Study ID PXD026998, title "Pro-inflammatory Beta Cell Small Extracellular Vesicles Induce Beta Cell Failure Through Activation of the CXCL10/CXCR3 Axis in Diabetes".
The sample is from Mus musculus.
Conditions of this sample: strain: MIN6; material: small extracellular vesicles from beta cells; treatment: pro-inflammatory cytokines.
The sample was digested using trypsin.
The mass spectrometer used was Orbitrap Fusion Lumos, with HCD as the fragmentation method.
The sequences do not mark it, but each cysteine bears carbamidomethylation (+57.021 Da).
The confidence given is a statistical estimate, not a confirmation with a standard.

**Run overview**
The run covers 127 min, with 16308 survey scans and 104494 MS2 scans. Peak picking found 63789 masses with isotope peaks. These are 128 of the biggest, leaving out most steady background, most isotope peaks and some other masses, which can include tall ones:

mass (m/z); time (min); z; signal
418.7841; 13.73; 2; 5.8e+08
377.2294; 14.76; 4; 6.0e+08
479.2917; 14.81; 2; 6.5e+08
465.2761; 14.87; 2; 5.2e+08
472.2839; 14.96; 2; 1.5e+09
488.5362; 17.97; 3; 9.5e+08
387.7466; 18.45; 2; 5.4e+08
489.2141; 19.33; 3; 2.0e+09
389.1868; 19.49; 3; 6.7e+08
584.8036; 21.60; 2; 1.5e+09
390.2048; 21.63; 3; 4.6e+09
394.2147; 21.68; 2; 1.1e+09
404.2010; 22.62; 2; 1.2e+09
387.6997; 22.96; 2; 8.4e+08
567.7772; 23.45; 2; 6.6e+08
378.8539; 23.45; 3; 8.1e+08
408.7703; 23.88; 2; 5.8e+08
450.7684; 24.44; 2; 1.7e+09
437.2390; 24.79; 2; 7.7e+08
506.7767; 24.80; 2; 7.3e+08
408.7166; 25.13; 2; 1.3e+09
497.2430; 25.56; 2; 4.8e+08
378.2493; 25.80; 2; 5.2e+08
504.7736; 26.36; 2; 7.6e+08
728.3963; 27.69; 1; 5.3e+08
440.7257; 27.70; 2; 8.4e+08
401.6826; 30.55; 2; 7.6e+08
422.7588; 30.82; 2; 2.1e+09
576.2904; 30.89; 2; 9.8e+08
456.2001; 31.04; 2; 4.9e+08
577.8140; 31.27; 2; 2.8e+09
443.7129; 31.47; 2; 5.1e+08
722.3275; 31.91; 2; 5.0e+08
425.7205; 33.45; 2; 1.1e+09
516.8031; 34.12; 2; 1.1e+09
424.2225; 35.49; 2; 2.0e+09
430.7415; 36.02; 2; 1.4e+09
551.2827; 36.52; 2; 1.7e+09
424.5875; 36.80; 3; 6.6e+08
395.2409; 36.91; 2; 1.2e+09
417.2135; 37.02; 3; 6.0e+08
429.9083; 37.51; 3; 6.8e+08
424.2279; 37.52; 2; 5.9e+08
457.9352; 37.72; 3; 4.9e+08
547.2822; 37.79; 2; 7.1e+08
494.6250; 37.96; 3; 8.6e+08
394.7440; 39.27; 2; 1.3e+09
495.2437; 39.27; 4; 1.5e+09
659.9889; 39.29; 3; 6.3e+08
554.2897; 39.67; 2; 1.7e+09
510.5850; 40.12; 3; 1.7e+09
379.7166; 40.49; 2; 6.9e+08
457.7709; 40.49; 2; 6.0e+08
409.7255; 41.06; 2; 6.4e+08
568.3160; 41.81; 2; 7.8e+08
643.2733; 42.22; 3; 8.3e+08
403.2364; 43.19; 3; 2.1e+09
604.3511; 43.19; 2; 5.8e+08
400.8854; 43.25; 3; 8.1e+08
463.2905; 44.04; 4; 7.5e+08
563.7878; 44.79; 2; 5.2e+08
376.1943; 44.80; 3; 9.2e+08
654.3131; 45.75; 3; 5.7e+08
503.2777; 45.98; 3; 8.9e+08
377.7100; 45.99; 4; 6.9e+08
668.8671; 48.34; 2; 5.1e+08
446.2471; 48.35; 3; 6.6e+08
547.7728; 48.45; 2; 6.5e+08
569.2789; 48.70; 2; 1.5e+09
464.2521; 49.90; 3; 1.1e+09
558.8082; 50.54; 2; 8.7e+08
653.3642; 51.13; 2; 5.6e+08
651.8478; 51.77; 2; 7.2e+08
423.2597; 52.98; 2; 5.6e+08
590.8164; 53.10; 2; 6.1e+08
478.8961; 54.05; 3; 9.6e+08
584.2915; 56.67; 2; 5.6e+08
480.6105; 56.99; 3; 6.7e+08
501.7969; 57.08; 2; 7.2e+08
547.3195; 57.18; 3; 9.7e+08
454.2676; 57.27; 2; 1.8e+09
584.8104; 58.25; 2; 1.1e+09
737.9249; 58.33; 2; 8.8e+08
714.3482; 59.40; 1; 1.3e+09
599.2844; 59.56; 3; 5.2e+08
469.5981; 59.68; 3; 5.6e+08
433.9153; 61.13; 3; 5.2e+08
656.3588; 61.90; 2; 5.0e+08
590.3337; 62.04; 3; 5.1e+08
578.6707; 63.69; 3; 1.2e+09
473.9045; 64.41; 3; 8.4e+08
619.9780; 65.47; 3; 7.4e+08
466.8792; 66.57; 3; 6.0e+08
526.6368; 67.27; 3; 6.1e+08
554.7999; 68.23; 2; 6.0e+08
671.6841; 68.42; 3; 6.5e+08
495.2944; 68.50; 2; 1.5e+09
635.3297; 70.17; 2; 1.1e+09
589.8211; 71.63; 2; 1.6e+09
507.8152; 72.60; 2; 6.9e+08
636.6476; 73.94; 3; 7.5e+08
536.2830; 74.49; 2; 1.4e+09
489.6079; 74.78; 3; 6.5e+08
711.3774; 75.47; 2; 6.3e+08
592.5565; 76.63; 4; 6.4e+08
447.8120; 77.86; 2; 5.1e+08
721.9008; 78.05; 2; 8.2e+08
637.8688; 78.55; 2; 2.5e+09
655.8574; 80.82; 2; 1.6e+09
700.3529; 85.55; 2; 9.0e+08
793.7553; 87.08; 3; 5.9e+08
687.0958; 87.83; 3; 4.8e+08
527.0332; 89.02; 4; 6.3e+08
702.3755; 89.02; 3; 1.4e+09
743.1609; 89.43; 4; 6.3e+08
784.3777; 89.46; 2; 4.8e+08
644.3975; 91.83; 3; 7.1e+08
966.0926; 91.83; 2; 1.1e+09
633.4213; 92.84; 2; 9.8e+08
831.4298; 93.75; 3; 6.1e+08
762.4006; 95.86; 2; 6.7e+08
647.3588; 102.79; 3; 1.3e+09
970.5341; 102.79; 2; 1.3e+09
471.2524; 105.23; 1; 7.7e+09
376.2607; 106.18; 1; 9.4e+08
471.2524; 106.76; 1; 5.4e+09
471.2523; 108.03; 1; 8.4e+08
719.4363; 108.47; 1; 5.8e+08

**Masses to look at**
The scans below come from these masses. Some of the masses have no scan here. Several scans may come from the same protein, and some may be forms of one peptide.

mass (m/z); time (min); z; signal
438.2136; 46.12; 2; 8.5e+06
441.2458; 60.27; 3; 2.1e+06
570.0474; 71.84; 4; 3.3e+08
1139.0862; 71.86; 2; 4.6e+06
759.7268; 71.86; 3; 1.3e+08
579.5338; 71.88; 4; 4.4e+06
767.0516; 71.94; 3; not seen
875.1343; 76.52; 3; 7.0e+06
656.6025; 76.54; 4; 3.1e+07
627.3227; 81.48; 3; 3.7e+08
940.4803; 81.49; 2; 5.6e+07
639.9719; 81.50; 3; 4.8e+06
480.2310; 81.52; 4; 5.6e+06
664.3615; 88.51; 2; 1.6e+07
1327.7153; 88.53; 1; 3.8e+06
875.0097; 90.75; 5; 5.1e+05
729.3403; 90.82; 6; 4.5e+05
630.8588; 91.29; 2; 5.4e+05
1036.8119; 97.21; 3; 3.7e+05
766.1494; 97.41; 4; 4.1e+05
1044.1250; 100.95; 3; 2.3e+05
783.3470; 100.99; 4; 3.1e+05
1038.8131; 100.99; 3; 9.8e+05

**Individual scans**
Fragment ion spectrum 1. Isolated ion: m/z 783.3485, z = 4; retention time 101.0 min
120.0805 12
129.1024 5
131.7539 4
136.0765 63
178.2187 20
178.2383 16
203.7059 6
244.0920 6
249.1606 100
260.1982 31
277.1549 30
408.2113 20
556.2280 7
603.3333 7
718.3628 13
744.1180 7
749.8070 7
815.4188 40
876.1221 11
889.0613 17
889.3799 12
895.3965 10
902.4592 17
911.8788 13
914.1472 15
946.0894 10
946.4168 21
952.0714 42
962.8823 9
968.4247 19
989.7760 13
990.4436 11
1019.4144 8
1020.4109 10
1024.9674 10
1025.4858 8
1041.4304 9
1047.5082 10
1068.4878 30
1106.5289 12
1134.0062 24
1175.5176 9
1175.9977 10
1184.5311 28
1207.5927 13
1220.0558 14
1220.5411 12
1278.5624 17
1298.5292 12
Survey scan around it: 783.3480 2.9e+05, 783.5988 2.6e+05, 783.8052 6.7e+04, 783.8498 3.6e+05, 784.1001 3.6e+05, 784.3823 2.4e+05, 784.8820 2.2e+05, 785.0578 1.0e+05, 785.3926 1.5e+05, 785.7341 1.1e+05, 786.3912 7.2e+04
Rank 1: YLGDQDATMSILDISMMTGFSPDVEDLK with a calcium ion in place of two protons (+37.947 Da); the site is not settled (confidence 90%)
What each peak is: 120.08 -> immonium F | 129.10 -> y(1)-18 | 136.08 -> immonium Y | 244.09 -> int. DQ | 249.16 -> a(2) | 260.20 -> y(2) | 277.15 -> b(2) | 408.21 -> y(7)^2 | 556.23 -> int. PDVED | 603.33 -> y(5) | 718.36 -> y(6) | 815.42 -> y(7) | 902.46 -> y(8) | 911.88 -> y(16)^2 | 968.42 -> y(17)^2 | 1024.97 -> y(18)^2 | 1068.49 -> y(19)^2 | 1106.53 -> y(10) | 1134.01 -> y(20)^2 | 1175.52 -> y(21)-18^2 | 1184.53 -> y(21)^2 | 1207.59 -> y(11) | 1220.06 -> y(22)^2

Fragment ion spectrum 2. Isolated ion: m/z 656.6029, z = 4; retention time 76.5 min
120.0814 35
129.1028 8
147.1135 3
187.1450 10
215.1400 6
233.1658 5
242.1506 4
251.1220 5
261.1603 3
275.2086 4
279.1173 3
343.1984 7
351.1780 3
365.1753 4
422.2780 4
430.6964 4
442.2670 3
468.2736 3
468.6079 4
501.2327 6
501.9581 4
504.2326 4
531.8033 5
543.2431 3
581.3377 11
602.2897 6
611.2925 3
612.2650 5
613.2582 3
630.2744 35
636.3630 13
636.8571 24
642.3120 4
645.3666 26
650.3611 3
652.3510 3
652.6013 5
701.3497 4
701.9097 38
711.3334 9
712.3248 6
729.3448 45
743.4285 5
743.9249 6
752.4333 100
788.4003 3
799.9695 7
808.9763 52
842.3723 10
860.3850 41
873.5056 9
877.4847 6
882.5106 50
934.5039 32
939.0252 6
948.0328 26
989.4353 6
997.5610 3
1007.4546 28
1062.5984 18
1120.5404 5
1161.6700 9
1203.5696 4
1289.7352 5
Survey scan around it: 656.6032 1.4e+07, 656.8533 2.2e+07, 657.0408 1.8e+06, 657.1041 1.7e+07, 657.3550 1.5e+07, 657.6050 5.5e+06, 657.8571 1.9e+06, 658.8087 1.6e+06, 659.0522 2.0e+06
Rank 1: PSTSQEVMFLTIQVKGPTQEFKK (confidence 50%); else SPTSQEVMFLTIQVKGPTQEFKK (confidence 25%)
The order of two neighbouring residues is in doubt.
What each peak is, assuming the first: 120.08 -> immonium F | 129.10 -> y(1)-18 | 147.11 -> y(1) | 187.15 -> int. LT-28 | 215.14 -> int. LT | 233.17 -> int. FL-28 | 242.15 -> int. IQ | 251.12 -> int. MF-28 | 261.16 -> int. FL | 275.21 -> y(2) | 279.12 -> int. MF | 343.20 -> int. TIQ | 422.28 -> y(3) | 442.27 -> int. TIQV | 468.27 -> y(12)^3 | 468.61 -> y(12)^3+i | 501.23 -> b(5) | 501.96 -> y(13)^3 | 531.80 -> y(9)^2 | 581.34 -> y(10)^2 | 612.27 -> b(6)-18 | 630.27 -> b(6) | 636.36 -> y(11)-18^2 | 636.86 -> y(11)-17^2 | 645.37 -> y(11)^2 | 652.35 -> prec-17^4 | 652.60 -> prec-17^4+i | 701.35 -> a(7) | 701.91 -> y(12)^2 | 711.33 -> b(7)-18 | 712.32 -> b(7)-17 | 729.34 -> b(7) | 743.43 -> y(13)-18^2 | 743.92 -> y(13)-17^2 | 752.43 -> y(13)^2 | 799.97 -> y(14)-18^2 | 808.98 -> y(14)^2 | 842.37 -> b(8)-18 | 860.39 -> b(8) | 873.51 -> y(15)-18^2 | 877.48 -> y(7) | 882.51 -> y(15)^2 | 934.50 -> y(8) | 939.03 -> y(16)-18^2 | 948.03 -> y(16)^2 | 989.44 -> b(9)-18 | 997.56 -> y(17)^2 | 1007.45 -> b(9) | 1062.60 -> y(9) | 1120.54 -> b(10) | 1161.67 -> y(10) | 1203.57 -> b(11)-18 | 1289.74 -> y(11)

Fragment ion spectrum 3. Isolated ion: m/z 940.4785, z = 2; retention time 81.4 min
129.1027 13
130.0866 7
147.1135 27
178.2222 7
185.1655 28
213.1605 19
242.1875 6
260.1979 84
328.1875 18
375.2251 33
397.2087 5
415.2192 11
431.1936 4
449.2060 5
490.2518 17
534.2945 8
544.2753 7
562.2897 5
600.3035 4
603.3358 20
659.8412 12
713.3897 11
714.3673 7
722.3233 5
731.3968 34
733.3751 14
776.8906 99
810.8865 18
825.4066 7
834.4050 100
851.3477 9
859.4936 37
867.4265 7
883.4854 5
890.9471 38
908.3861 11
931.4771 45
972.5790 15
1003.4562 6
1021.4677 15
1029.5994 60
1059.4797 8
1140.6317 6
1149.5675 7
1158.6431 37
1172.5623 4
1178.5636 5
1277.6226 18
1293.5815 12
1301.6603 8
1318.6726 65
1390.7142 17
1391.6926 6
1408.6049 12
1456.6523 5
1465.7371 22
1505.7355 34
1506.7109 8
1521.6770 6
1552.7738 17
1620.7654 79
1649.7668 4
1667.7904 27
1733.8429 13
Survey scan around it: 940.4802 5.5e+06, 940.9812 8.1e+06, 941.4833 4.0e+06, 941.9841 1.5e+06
Rank 1: VLDSFCEGLKQLDDLK (confidence 99%)
What each peak is: 129.10 -> y(1)-18 | 130.09 -> y(1)-17 | 147.11 -> y(1) | 185.17 -> a(2) | 213.16 -> b(2) | 242.19 -> y(2)-18 | 260.20 -> y(2) | 328.19 -> b(3) | 375.23 -> y(3) | 397.21 -> b(4)-18 | 415.22 -> b(4) | 490.25 -> y(4) | 534.29 -> a(5) | 544.28 -> b(5)-18 | 562.29 -> b(5) | 603.34 -> y(5) | 659.84 -> y(11)^2 | 713.39 -> y(6)-18 | 714.37 -> y(6)-17 | 722.32 -> b(6) | 731.40 -> y(6) | 733.38 -> y(12)^2 | 776.89 -> y(13)^2 | 810.89 -> b(14)^2 | 825.41 -> y(14)-18^2 | 834.41 -> y(14)^2 | 859.49 -> y(7) | 867.43 -> b(15)^2 | 890.95 -> y(15)^2 | 908.39 -> b(8) | 931.48 -> prec-18^2 | 972.58 -> y(8) | 1003.46 -> b(9)-18 | 1021.47 -> b(9) | 1029.60 -> y(9) | 1140.63 -> y(10)-18 | 1149.57 -> b(10) | 1158.64 -> y(10) | 1277.62 -> b(11) | 1318.67 -> y(11) | 1390.71 -> b(12) | 1465.74 -> y(12) | 1505.74 -> b(13) | 1552.77 -> y(13) | 1620.77 -> b(14) | 1667.79 -> y(14) | 1733.84 -> b(15)

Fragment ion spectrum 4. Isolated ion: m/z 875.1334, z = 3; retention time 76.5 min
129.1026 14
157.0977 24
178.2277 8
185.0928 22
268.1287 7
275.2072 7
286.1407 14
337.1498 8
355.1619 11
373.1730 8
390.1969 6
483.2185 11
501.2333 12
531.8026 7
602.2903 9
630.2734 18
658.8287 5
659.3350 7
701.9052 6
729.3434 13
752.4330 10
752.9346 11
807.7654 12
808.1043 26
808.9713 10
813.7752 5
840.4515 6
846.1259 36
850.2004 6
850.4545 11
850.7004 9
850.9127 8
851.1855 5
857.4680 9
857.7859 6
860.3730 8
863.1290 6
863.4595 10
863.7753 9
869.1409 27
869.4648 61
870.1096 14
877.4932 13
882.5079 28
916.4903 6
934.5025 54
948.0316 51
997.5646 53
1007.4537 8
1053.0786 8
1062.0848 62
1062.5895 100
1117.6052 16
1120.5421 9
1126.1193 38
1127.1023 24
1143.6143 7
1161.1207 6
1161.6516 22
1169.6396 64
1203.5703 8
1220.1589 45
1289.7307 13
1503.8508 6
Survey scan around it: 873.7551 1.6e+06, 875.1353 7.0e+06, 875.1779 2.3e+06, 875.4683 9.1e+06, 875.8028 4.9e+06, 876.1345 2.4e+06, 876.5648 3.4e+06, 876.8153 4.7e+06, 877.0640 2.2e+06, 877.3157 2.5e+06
Rank 1: SPTSQEVMFLTIQVKGPTQEFKK (confidence 99%)
What each peak is: 129.10 -> y(1)-18 | 157.10 -> a(2) | 185.09 -> b(2) | 268.13 -> b(3)-18 | 275.21 -> y(2) | 286.14 -> b(3) | 355.16 -> b(4)-18 | 373.17 -> b(4) | 483.22 -> b(5)-18 | 501.23 -> b(5) | 531.80 -> y(9)^2 | 630.27 -> b(6) | 701.91 -> y(12)^2 | 729.34 -> b(7) | 752.43 -> y(13)^2 | 752.93 -> y(13)^2+i | 808.97 -> y(14)^2 | 813.78 -> y(21)^3 | 846.13 -> y(22)^3 | 860.37 -> b(8) | 869.14 -> prec-18^3 | 869.46 -> prec-17^3 | 877.49 -> y(7) | 882.51 -> y(15)^2 | 916.49 -> y(8)-18 | 934.50 -> y(8) | 948.03 -> y(16)^2 | 997.56 -> y(17)^2 | 1007.45 -> b(9) | 1053.08 -> y(18)-18^2 | 1062.08 -> y(18)^2 | 1062.59 -> y(9) | 1117.61 -> y(19)-17^2 | 1120.54 -> b(10) | 1126.12 -> y(19)^2 | 1161.12 -> y(20)-17^2 | 1161.65 -> y(10) | 1169.64 -> y(20)^2 | 1203.57 -> b(11)-18 | 1220.16 -> y(21)^2 | 1289.73 -> y(11) | 1503.85 -> y(13)

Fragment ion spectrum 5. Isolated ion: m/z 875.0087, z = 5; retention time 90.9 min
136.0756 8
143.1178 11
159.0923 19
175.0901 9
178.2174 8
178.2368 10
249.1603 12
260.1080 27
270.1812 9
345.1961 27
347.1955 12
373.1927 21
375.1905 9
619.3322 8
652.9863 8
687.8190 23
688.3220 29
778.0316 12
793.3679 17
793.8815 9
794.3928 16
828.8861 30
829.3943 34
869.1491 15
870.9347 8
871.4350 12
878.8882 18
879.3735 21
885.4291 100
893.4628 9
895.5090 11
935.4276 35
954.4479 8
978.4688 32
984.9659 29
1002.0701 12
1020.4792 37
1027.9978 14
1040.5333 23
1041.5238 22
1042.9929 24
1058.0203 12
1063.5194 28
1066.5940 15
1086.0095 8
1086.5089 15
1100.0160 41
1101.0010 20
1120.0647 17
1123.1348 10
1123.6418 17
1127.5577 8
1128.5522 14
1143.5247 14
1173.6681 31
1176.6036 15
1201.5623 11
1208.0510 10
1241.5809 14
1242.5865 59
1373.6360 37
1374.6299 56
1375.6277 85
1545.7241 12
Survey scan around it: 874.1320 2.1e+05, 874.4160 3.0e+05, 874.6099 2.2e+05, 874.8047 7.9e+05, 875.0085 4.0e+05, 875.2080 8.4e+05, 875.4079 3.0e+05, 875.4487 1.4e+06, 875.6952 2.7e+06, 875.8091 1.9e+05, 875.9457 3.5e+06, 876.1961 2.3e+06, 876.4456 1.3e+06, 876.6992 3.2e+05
Rank 1: GEVRPELGSREDMEALWENMAVIDCFASDHAPHTLEEK as its M+2 isotope (confidence 85%)
What each peak is: 159.09 -> immonium W | 619.33 -> y(5) | 793.37 -> b(14)^2 | 828.89 -> b(15)^2 | 829.39 -> b(15)^2+i | 878.89 -> y(15)^2 | 885.43 -> b(16)^2 | 935.43 -> y(16)^2 | 978.47 -> b(17)^2 | 984.97 -> y(17)^2 | 1020.48 -> y(18)^2 | 1042.99 -> b(18)^2 | 1086.01 -> y(19)^2 | 1086.51 -> y(19)^2+i | 1100.02 -> b(19)^2 | 1241.58 -> b(22)-18^2

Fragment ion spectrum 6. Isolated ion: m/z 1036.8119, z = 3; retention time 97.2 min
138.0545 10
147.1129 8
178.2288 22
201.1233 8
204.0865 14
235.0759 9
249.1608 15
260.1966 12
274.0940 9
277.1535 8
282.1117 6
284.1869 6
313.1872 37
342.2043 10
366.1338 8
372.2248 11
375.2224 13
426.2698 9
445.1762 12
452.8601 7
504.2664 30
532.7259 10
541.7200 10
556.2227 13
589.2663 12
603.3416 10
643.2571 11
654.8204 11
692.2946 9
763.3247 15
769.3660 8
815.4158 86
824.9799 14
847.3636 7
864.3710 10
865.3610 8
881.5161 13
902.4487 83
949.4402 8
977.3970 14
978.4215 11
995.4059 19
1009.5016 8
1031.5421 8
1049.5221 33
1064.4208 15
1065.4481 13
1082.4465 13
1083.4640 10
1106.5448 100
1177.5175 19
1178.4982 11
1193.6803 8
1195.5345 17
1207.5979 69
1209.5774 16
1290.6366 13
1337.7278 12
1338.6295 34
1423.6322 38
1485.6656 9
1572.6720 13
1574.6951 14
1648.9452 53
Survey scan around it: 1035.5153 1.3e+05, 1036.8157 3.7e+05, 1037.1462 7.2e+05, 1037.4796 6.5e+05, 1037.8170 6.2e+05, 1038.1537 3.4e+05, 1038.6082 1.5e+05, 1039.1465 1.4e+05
Against scan 1, this peptide measures about 21.95 Da lighter. Recurring here: that scan's b(2), y(2), y(5), y(7), y(8), y(10) and y(11).
Rank 1: YLGDQDATMSILDISM(ox)MTGFSPDVEDLK (confidence 95%)
What each peak is: 147.11 -> y(1) | 201.12 -> int. SI | 235.08 -> int. SM(ox) | 249.16 -> a(2) | 260.20 -> y(2) | 277.15 -> b(2) | 342.20 -> int. ILD | 375.22 -> y(3) | 504.27 -> y(4) | 556.22 -> int. PDVED | 603.34 -> y(5) | 692.29 -> b(6) | 763.32 -> b(7) | 815.42 -> y(7) | 847.36 -> b(8)-17 | 864.37 -> b(8) | 902.45 -> y(8) | 977.40 -> b(9)-18 | 995.41 -> b(9) | 1049.52 -> y(9) | 1064.42 -> b(10)-18 | 1082.45 -> b(10) | 1106.54 -> y(10) | 1177.52 -> b(11)-18 | 1178.50 -> b(11)-17 | 1195.53 -> b(11) | 1207.60 -> y(11) | 1338.63 -> y(12) | 1423.63 -> b(13) | 1485.67 -> y(13) | 1572.67 -> y(14)

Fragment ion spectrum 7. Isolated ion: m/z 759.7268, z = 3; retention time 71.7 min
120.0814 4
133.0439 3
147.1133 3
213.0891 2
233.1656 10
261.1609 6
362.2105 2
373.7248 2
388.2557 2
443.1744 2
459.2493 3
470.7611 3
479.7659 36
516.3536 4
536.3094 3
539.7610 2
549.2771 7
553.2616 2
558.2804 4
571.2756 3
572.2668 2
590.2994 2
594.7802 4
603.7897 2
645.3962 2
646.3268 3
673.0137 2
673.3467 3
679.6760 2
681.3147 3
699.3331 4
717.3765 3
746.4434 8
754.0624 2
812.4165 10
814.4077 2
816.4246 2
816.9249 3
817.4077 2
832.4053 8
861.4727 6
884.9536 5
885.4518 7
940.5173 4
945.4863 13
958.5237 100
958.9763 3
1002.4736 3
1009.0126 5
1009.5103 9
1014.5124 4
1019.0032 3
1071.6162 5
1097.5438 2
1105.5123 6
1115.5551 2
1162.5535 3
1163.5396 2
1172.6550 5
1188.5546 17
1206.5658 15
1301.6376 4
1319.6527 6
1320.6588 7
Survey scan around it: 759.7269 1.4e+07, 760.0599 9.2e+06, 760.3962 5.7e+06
Rank 1: LFTFHADICTLPDTEKQIK (confidence 99%)
What each peak is: 120.08 -> immonium F | 133.04 -> immonium C(cam) | 147.11 -> y(1) | 213.09 -> int. PD | 233.17 -> a(2) | 261.16 -> b(2) | 362.21 -> b(3) | 373.72 -> y(6)^2 | 388.26 -> y(3) | 470.76 -> y(8)-18^2 | 479.77 -> y(8)^2 | 516.35 -> y(4) | 536.31 -> y(9)^2 | 553.26 -> b(9)^2 | 571.28 -> int. PDTEK | 594.78 -> b(10)-18^2 | 603.79 -> b(10)^2 | 645.40 -> y(5) | 673.01 -> y(17)^3 | 673.35 -> y(17)^3+i | 699.33 -> int. PDTEKQ | 717.38 -> b(6) | 746.44 -> y(6) | 816.42 -> y(14)^2 | 816.92 -> y(14)^2+i | 832.41 -> b(7) | 861.47 -> y(7) | 884.95 -> y(15)^2 | 885.45 -> y(15)^2+i | 940.52 -> y(8)-18 | 945.49 -> b(8) | 958.52 -> y(8) | 1009.01 -> y(17)^2 | 1009.51 -> y(17)^2+i | 1071.62 -> y(9) | 1105.51 -> b(9) | 1172.66 -> y(10) | 1188.55 -> b(10)-18 | 1206.57 -> b(10) | 1301.64 -> b(11)-18 | 1319.65 -> b(11) | 1320.66 -> b(11)+i

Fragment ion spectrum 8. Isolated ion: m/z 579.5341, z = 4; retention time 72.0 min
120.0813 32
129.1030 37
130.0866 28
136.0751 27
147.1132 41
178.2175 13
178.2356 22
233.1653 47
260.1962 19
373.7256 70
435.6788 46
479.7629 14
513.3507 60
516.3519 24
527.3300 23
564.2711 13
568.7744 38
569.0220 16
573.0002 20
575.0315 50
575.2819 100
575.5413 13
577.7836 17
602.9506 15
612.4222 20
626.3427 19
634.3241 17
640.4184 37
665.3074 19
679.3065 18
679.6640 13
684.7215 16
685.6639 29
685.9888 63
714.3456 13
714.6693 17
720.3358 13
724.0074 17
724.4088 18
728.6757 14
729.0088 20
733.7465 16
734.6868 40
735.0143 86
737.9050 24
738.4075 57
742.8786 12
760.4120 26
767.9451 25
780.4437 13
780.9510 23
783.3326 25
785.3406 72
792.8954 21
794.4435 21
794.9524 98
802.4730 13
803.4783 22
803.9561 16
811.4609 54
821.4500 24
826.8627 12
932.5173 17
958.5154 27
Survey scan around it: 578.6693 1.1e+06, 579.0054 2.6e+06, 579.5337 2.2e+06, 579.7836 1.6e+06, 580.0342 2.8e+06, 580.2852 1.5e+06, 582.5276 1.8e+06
Against scan 7, this peptide measures about 37.95 Da heavier. Recurring here: that scan's y(1), y(4), y(6)^2, y(8) and y(8)^2. Shifted by that mass, divided by the ion's charge: scan 7's y(17)^3 to 685.66.
Rank 1: LFTFHADICTLPDTEKQIK with a calcium ion in place of two protons (+37.947 Da); the site is not settled (confidence 90%)
What each peak is: 120.08 -> immonium F | 129.10 -> y(1)-18 | 130.09 -> y(1)-17 | 147.11 -> y(1) | 233.17 -> a(2) | 260.20 -> y(2) | 373.73 -> y(6)^2 | 435.68 -> b(7)^2 | 479.76 -> y(8)^2 | 516.35 -> y(4) | 575.03 -> prec-18^4 | 575.28 -> prec-17^4 | 602.95 -> y(15)^3 | 679.31 -> b(11)^2 | 685.66 -> y(17)^3 | 685.99 -> b(17)^3 | 734.69 -> y(18)^3 | 735.01 -> y(18)^3+i | 785.34 -> b(13)^2 | 826.86 -> b(14)-18^2 | 958.52 -> y(8)

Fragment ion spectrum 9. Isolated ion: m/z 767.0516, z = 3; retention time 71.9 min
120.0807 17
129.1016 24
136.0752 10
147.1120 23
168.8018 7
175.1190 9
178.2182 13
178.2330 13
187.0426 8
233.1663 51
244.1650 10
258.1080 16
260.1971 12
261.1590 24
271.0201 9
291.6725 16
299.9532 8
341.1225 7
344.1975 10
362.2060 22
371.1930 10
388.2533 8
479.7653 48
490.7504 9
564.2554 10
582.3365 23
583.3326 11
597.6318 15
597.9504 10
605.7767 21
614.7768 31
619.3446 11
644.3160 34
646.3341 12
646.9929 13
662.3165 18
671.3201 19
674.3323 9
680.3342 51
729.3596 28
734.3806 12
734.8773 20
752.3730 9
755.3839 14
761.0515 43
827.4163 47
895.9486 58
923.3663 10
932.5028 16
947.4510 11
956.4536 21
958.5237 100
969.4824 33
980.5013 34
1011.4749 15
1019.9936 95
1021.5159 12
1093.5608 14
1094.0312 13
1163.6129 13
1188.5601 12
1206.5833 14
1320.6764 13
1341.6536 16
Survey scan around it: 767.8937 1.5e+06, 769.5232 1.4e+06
Relative to scan 7, the neutral mass is about 21.97 Da heavier. Recurring here: that scan's b(2), b(3), y(1), y(3), y(8) and y(8)^2. Moved by the same mass, divided by the ion's charge: scan 7's b(9)^2 to 564.26, b(10)^2 to 614.78, b(11) to 1341.65, y(14)^2 to 827.42, y(15)^2 to 895.95.
Rank 1: LFTFHADICTLPDTEKQIK with a sodium ion in place of a proton (+21.982 Da) (unlocalised) (confidence 90%)
What each peak is: 120.08 -> immonium F | 129.10 -> y(1)-18 | 147.11 -> y(1) | 233.17 -> a(2) | 260.20 -> y(2) | 261.16 -> b(2) | 344.20 -> b(3)-18 | 362.21 -> b(3) | 388.25 -> y(3) | 479.77 -> y(8)^2 | 564.26 -> b(9)^2 | 605.78 -> b(10)-18^2 | 614.78 -> b(10)^2 | 646.33 -> b(5) | 662.32 -> b(11)-18^2 | 671.32 -> b(11)^2 | 680.33 -> y(17)^3 | 729.36 -> y(18)^3 | 761.05 -> prec-18^3 | 827.42 -> y(14)^2 | 895.95 -> y(15)^2 | 947.45 -> b(16)-18^2 | 956.45 -> b(16)^2 | 958.52 -> y(8) | 969.48 -> y(16)^2 | 1011.47 -> b(17)-18^2 | 1019.99 -> y(17)^2 | 1341.65 -> b(11)

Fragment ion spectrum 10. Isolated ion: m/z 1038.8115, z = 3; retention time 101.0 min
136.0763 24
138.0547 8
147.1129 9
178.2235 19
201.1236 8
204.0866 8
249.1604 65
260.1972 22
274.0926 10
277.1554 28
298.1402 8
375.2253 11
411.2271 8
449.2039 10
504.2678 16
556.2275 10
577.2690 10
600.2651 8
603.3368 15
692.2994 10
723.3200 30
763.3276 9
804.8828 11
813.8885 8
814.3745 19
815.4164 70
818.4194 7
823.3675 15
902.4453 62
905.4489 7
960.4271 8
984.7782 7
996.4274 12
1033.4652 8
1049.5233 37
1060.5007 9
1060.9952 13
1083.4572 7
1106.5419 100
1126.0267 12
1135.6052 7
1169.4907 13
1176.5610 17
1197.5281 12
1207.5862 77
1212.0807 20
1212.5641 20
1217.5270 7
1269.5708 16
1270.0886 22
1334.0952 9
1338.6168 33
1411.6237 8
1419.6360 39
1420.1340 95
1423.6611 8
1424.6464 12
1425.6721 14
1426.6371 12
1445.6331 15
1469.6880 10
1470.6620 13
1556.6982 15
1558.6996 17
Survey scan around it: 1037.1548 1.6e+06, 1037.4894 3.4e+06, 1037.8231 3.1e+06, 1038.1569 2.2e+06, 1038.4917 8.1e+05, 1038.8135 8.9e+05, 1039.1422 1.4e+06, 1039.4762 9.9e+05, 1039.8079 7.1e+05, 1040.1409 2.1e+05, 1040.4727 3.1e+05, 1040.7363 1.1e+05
Against scan 6, this peptide measures about 6.00 Da heavier. Shared peaks include that scan's y(4), y(5), y(7), y(8), y(9), y(10), y(11) and y(12).
Rank 1: YLGDQDATMSILDISMMTGFSPDVEDLK with a sodium ion in place of a proton (+21.982 Da); the site is not settled (confidence 90%)
What each peak is: 136.08 -> immonium Y | 147.11 -> y(1) | 201.12 -> int. SI | 249.16 -> a(2) | 260.20 -> y(2) | 277.16 -> b(2) | 375.23 -> y(3) | 449.20 -> b(4) | 504.27 -> y(4) | 556.23 -> int. PDVED | 577.27 -> b(5) | 603.34 -> y(5) | 692.30 -> b(6) | 763.33 -> b(7) | 815.42 -> y(7) | 902.45 -> y(8) | 960.43 -> y(17)^2 | 1049.52 -> y(9) | 1060.50 -> y(19)^2 | 1061.00 -> y(19)^2+i | 1106.54 -> y(10) | 1126.03 -> y(20)^2 | 1176.56 -> y(21)^2 | 1207.59 -> y(11) | 1212.08 -> y(22)^2 | 1269.57 -> y(23)^2 | 1338.62 -> y(12) | 1419.64 -> y(26)^2 | 1420.13 -> y(26)^2+i | 1445.63 -> b(13) | 1469.69 -> y(13) | 1556.70 -> y(14) | 1558.70 -> b(14)

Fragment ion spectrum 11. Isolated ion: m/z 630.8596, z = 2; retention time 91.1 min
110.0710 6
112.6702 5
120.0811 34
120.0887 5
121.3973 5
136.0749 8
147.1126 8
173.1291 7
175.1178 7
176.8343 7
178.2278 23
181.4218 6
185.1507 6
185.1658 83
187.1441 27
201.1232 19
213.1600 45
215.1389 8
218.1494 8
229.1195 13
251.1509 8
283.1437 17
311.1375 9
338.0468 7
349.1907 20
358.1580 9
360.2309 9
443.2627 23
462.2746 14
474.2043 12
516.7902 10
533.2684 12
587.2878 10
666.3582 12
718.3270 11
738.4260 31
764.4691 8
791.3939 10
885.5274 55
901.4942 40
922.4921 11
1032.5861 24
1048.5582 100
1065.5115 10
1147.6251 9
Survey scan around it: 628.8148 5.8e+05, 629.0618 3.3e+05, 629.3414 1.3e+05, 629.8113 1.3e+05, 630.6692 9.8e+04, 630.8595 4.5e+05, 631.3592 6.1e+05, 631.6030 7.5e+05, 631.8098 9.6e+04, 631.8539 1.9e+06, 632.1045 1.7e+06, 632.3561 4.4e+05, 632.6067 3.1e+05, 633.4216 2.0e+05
Rank 1: LVFYYLIMAK (confidence 99%)
What each peak is: 120.08 -> immonium F | 136.07 -> immonium Y | 147.11 -> y(1) | 185.17 -> a(2) | 201.12 -> y(2)-17 | 213.16 -> b(2) | 218.15 -> y(2) | 283.14 -> int. FY-28 | 311.14 -> int. FY | 349.19 -> y(3) | 360.23 -> b(3) | 462.27 -> y(4) | 474.20 -> int. FYY | 587.29 -> int. FYYL | 738.43 -> y(6) | 901.49 -> y(7) | 1048.56 -> y(8) | 1147.63 -> y(9)

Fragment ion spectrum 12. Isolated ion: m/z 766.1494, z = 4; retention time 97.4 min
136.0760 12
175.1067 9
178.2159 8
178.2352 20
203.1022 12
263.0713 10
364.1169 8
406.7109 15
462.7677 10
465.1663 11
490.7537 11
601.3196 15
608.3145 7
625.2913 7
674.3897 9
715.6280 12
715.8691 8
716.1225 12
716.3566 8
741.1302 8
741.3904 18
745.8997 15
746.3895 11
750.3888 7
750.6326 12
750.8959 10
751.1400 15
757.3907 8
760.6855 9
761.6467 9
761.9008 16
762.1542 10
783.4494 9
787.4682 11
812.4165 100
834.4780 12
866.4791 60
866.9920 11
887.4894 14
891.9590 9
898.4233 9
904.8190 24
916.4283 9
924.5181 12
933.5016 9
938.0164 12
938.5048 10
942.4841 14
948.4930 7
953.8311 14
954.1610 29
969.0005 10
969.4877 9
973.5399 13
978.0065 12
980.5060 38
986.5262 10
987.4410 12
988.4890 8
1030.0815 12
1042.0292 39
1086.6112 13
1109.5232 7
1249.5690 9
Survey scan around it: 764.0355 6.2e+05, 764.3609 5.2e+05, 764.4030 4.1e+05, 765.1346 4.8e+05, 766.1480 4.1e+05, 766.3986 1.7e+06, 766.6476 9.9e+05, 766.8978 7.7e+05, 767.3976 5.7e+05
Rank 1: TTM(ox)DPNDVILATHASVDNLLHLSGLLER (confidence 90%)
What each peak is: 175.11 -> a(2) | 203.10 -> b(2) | 364.12 -> int. TM(ox)D | 462.77 -> y(8)^2 | 465.17 -> b(4) | 674.39 -> y(6) | 715.63 -> y(26)^4 | 761.65 -> prec-18^4 | 761.90 -> prec-17^4 | 762.15 -> prec-17^4+i | 783.45 -> y(14)^2 | 787.47 -> y(7) | 866.48 -> y(24)^3 | 887.49 -> y(16)^2 | 904.82 -> y(25)^3 | 924.52 -> y(8) | 938.02 -> y(17)^2 | 953.83 -> y(26)^3 | 954.16 -> y(26)^3+i | 973.54 -> y(18)^2 | 1030.08 -> y(19)^2 | 1086.61 -> y(20)^2

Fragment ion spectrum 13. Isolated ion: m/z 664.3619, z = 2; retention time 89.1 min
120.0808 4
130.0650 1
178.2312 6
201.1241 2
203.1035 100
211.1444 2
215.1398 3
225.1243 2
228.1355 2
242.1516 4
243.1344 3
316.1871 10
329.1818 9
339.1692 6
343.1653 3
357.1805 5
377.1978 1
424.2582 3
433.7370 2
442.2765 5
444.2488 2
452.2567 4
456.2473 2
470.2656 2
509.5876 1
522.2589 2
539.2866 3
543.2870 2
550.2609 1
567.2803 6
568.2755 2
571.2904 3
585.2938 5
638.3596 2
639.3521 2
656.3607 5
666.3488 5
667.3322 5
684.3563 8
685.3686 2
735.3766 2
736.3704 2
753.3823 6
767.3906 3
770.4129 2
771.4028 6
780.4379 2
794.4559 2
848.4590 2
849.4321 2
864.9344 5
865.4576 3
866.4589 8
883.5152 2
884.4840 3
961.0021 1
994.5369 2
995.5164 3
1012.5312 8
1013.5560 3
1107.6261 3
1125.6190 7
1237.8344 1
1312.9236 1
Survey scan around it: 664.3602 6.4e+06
Rank 1: ELNLDVSIQLPS (confidence 99%)
What each peak is: 201.12 -> int. SI | 203.10 -> y(2) | 211.14 -> int. LP | 215.14 -> a(2) | 225.12 -> b(2)-18 | 228.14 -> int. LN | 242.15 -> int. IQ | 243.13 -> b(2) | 316.19 -> y(3) | 329.18 -> a(3) | 339.17 -> b(3)-18 | 343.17 -> int. NLD | 357.18 -> b(3) | 444.25 -> y(4) | 452.26 -> b(4)-18 | 456.25 -> int. LNLD | 470.27 -> b(4) | 567.28 -> b(5)-18 | 568.28 -> b(5)-17 | 585.29 -> b(5) | 656.36 -> a(6) | 666.35 -> b(6)-18 | 667.33 -> b(6)-17 | 684.36 -> b(6) | 753.38 -> b(7)-18 | 771.40 -> b(7) | 866.46 -> b(8)-18 | 884.48 -> b(8) | 994.54 -> b(9)-18 | 995.52 -> b(9)-17 | 1012.53 -> b(9) | 1107.63 -> b(10)-18 | 1125.62 -> b(10)

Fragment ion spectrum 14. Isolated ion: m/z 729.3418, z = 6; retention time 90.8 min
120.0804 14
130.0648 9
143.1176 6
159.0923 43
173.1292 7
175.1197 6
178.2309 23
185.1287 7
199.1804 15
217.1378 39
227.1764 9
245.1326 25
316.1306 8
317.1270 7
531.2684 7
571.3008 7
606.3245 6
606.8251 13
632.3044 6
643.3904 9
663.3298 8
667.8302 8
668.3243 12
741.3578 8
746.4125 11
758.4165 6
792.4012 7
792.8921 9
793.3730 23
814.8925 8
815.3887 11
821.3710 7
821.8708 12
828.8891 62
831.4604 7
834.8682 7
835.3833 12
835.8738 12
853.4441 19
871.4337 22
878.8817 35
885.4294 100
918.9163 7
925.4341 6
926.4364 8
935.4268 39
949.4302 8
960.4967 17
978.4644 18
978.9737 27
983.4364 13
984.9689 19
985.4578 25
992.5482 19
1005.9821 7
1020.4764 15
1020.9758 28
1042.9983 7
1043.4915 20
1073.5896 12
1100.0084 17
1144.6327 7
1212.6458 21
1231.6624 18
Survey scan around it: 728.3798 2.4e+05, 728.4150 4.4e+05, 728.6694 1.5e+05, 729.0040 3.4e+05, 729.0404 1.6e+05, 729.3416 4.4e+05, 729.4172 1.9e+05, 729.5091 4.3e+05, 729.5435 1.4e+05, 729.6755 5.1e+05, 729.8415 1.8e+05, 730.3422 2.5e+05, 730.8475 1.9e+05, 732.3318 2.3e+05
Rank 1: GEVRPELGSREDMEALWENMAVIDCFASDHAPHTLEEK as its M+2 isotope (confidence 90%)
What each peak is: 120.08 -> immonium F | 159.09 -> immonium W | 185.13 -> int. AL | 316.13 -> int. WE | 317.13 -> int. NMA | 531.27 -> y(9)^2 | 632.30 -> y(11)^2 | 663.33 -> b(12)^2 | 667.83 -> y(12)^2 | 668.32 -> b(6) | 741.36 -> y(13)^2 | 793.37 -> b(14)^2 | 821.37 -> y(14)^2 | 821.87 -> y(14)^2+i | 828.89 -> b(15)^2 | 853.44 -> y(7) | 878.88 -> y(15)^2 | 885.43 -> b(16)^2 | 926.44 -> y(16)-18^2 | 935.43 -> y(16)^2 | 978.46 -> b(17)^2 | 978.97 -> b(17)^2+i | 984.97 -> y(17)^2 | 1020.48 -> y(18)^2 | 1020.98 -> y(18)^2+i | 1043.00 -> b(18)^2 | 1043.49 -> b(18)^2+i | 1100.01 -> b(19)^2

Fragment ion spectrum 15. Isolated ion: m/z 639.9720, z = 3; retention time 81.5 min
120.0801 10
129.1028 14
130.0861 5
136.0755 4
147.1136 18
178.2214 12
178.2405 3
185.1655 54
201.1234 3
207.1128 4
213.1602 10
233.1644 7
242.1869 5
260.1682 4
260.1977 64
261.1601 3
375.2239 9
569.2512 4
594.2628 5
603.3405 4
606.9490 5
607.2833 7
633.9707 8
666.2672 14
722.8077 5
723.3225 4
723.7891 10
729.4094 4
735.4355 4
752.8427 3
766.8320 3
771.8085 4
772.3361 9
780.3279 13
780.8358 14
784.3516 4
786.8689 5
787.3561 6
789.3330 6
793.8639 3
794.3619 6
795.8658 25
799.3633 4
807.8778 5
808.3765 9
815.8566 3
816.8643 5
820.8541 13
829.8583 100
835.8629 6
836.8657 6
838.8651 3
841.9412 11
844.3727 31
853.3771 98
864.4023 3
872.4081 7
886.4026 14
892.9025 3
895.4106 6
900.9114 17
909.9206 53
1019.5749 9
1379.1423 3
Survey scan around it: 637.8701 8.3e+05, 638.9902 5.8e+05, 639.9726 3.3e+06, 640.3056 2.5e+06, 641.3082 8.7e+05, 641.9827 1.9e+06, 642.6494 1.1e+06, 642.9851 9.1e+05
Relative to scan 3, this peptide measures about 37.95 Da heavier. Shared peaks include scan 3's b(2), y(1), y(2), y(3) and y(5). Shifted by that mass, divided by the ion's charge: scan 3's b(14)^2 to 829.86, b(15)^2 to 886.40, y(13)^2 to 795.87, y(14)^2 to 853.38, y(15)^2 to 909.92.
Rank 1: VLDSFCEGLKQLDDLK with a calcium ion in place of two protons (+37.947 Da); the site is not settled (confidence 90%)
What each peak is: 120.08 -> immonium F | 129.10 -> y(1)-18 | 130.09 -> y(1)-17 | 147.11 -> y(1) | 185.17 -> a(2) | 213.16 -> b(2) | 242.19 -> y(2)-18 | 260.20 -> y(2) | 375.22 -> y(3) | 569.25 -> y(14)^3 | 594.26 -> b(10)^2 | 603.34 -> y(5) | 606.95 -> y(15)^3 | 607.28 -> y(15)^3+i | 633.97 -> prec-18^3 | 787.36 -> y(13)-17^2 | 795.87 -> y(13)^2 | 820.85 -> b(14)-18^2 | 829.86 -> b(14)^2 | 844.37 -> y(14)-18^2 | 853.38 -> y(14)^2 | 886.40 -> b(15)^2 | 900.91 -> y(15)-18^2 | 909.92 -> y(15)^2

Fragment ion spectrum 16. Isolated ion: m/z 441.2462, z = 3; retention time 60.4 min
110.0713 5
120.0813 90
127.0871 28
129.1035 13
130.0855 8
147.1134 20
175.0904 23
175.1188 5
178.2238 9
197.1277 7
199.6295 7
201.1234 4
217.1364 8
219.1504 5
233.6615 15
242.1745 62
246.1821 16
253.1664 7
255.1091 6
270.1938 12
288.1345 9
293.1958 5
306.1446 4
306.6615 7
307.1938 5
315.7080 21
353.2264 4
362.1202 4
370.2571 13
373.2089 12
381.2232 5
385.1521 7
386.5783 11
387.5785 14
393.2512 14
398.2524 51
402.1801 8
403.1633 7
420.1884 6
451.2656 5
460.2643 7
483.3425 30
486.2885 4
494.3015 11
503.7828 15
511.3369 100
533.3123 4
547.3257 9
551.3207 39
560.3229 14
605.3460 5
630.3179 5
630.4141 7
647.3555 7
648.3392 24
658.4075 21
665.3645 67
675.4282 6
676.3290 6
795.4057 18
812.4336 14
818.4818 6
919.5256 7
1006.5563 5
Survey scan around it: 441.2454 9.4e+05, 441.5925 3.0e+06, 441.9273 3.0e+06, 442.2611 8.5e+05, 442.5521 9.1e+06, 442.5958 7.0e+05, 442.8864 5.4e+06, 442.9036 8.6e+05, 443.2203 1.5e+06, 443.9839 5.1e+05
Rank 1: AMLSTGFKIPEK (confidence 99%)
What each peak is: 120.08 -> immonium F | 129.10 -> y(1)-18 | 130.09 -> y(1)-17 | 147.11 -> y(1) | 175.09 -> a(2) | 288.13 -> int. TGF-18 | 306.14 -> int. TGF | 373.21 -> y(3) | 451.27 -> y(8)-18^2 | 460.26 -> y(8)^2 | 486.29 -> y(4) | 503.78 -> y(9)^2 | 551.32 -> y(10)-18^2 | 560.32 -> y(10)^2 | 818.48 -> y(7) | 919.53 -> y(8) | 1006.56 -> y(9)
Probable second peptide in the scan: LRQIFNGTFVK (3+), giving 246.18 -> y(2) | 270.19 -> b(2) | 393.25 -> y(3) | 398.25 -> b(3) | 494.30 -> y(4) | 511.34 -> b(4) | 658.41 -> b(5) | 665.36 -> y(6) | 812.43 -> y(7)

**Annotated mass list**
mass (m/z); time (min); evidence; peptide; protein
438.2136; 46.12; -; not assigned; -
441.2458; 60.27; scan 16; AMLSTGFKIPEK; Cad
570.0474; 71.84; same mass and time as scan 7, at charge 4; LFTFHADICTLPDTEKQIK; -
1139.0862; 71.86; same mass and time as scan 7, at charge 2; LFTFHADICTLPDTEKQIK; -
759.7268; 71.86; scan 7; LFTFHADICTLPDTEKQIK; -
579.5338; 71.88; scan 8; LFTFHADICTLPDTEKQIK with a calcium ion in place of two protons (+37.947 Da) (unlocalised); -
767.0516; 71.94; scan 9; LFTFHADICTLPDTEKQIK, carrying a sodium ion in place of a proton (+21.982 Da) at an undetermined site; -
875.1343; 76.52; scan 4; SPTSQEVMFLTIQVKGPTQEFKK; -
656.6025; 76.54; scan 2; PSTSQEVMFLTIQVKGPTQEFKK (only a guess); -
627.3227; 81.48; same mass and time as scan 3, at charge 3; VLDSFCEGLKQLDDLK; -
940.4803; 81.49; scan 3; VLDSFCEGLKQLDDLK; -
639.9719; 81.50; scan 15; VLDSFCEGLKQLDDLK with a calcium ion in place of two protons (+37.947 Da) (unlocalised); -
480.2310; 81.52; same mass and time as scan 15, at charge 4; VLDSFCEGLKQLDDLK with a calcium ion in place of two protons (+37.947 Da) (unlocalised); -
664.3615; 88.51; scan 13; ELNLDVSIQLPS; -
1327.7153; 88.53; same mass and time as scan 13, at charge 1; ELNLDVSIQLPS; -
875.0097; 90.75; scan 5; GEVRPELGSREDMEALWENMAVIDCFASDHAPHTLEEK as its M+2 isotope; Cad
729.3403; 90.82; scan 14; GEVRPELGSREDMEALWENMAVIDCFASDHAPHTLEEK as its M+2 isotope; Cad
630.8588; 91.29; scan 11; LVFYYLIMAK; -
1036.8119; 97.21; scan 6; YLGDQDATMSILDISM(ox)MTGFSPDVEDLK; -
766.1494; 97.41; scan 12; TTM(ox)DPNDVILATHASVDNLLHLSGLLER; -
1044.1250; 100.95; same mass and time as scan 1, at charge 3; YLGDQDATMSILDISMMTGFSPDVEDLK, carrying a calcium ion in place of two protons (+37.947 Da) at an undetermined site; -
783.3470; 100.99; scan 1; YLGDQDATMSILDISMMTGFSPDVEDLK with a calcium ion in place of two protons (+37.947 Da); the site is not settled; -
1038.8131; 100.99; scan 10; YLGDQDATMSILDISMMTGFSPDVEDLK with a sodium ion in place of a proton (+21.982 Da) (unlocalised); -

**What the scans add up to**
- Scans 5, 14 and 16: 2 peptides of Multifunctional protein CAD (Cad, B2RQC6). These scans cover residues 1302-1313 and 1658-1695 of its 2225 residues.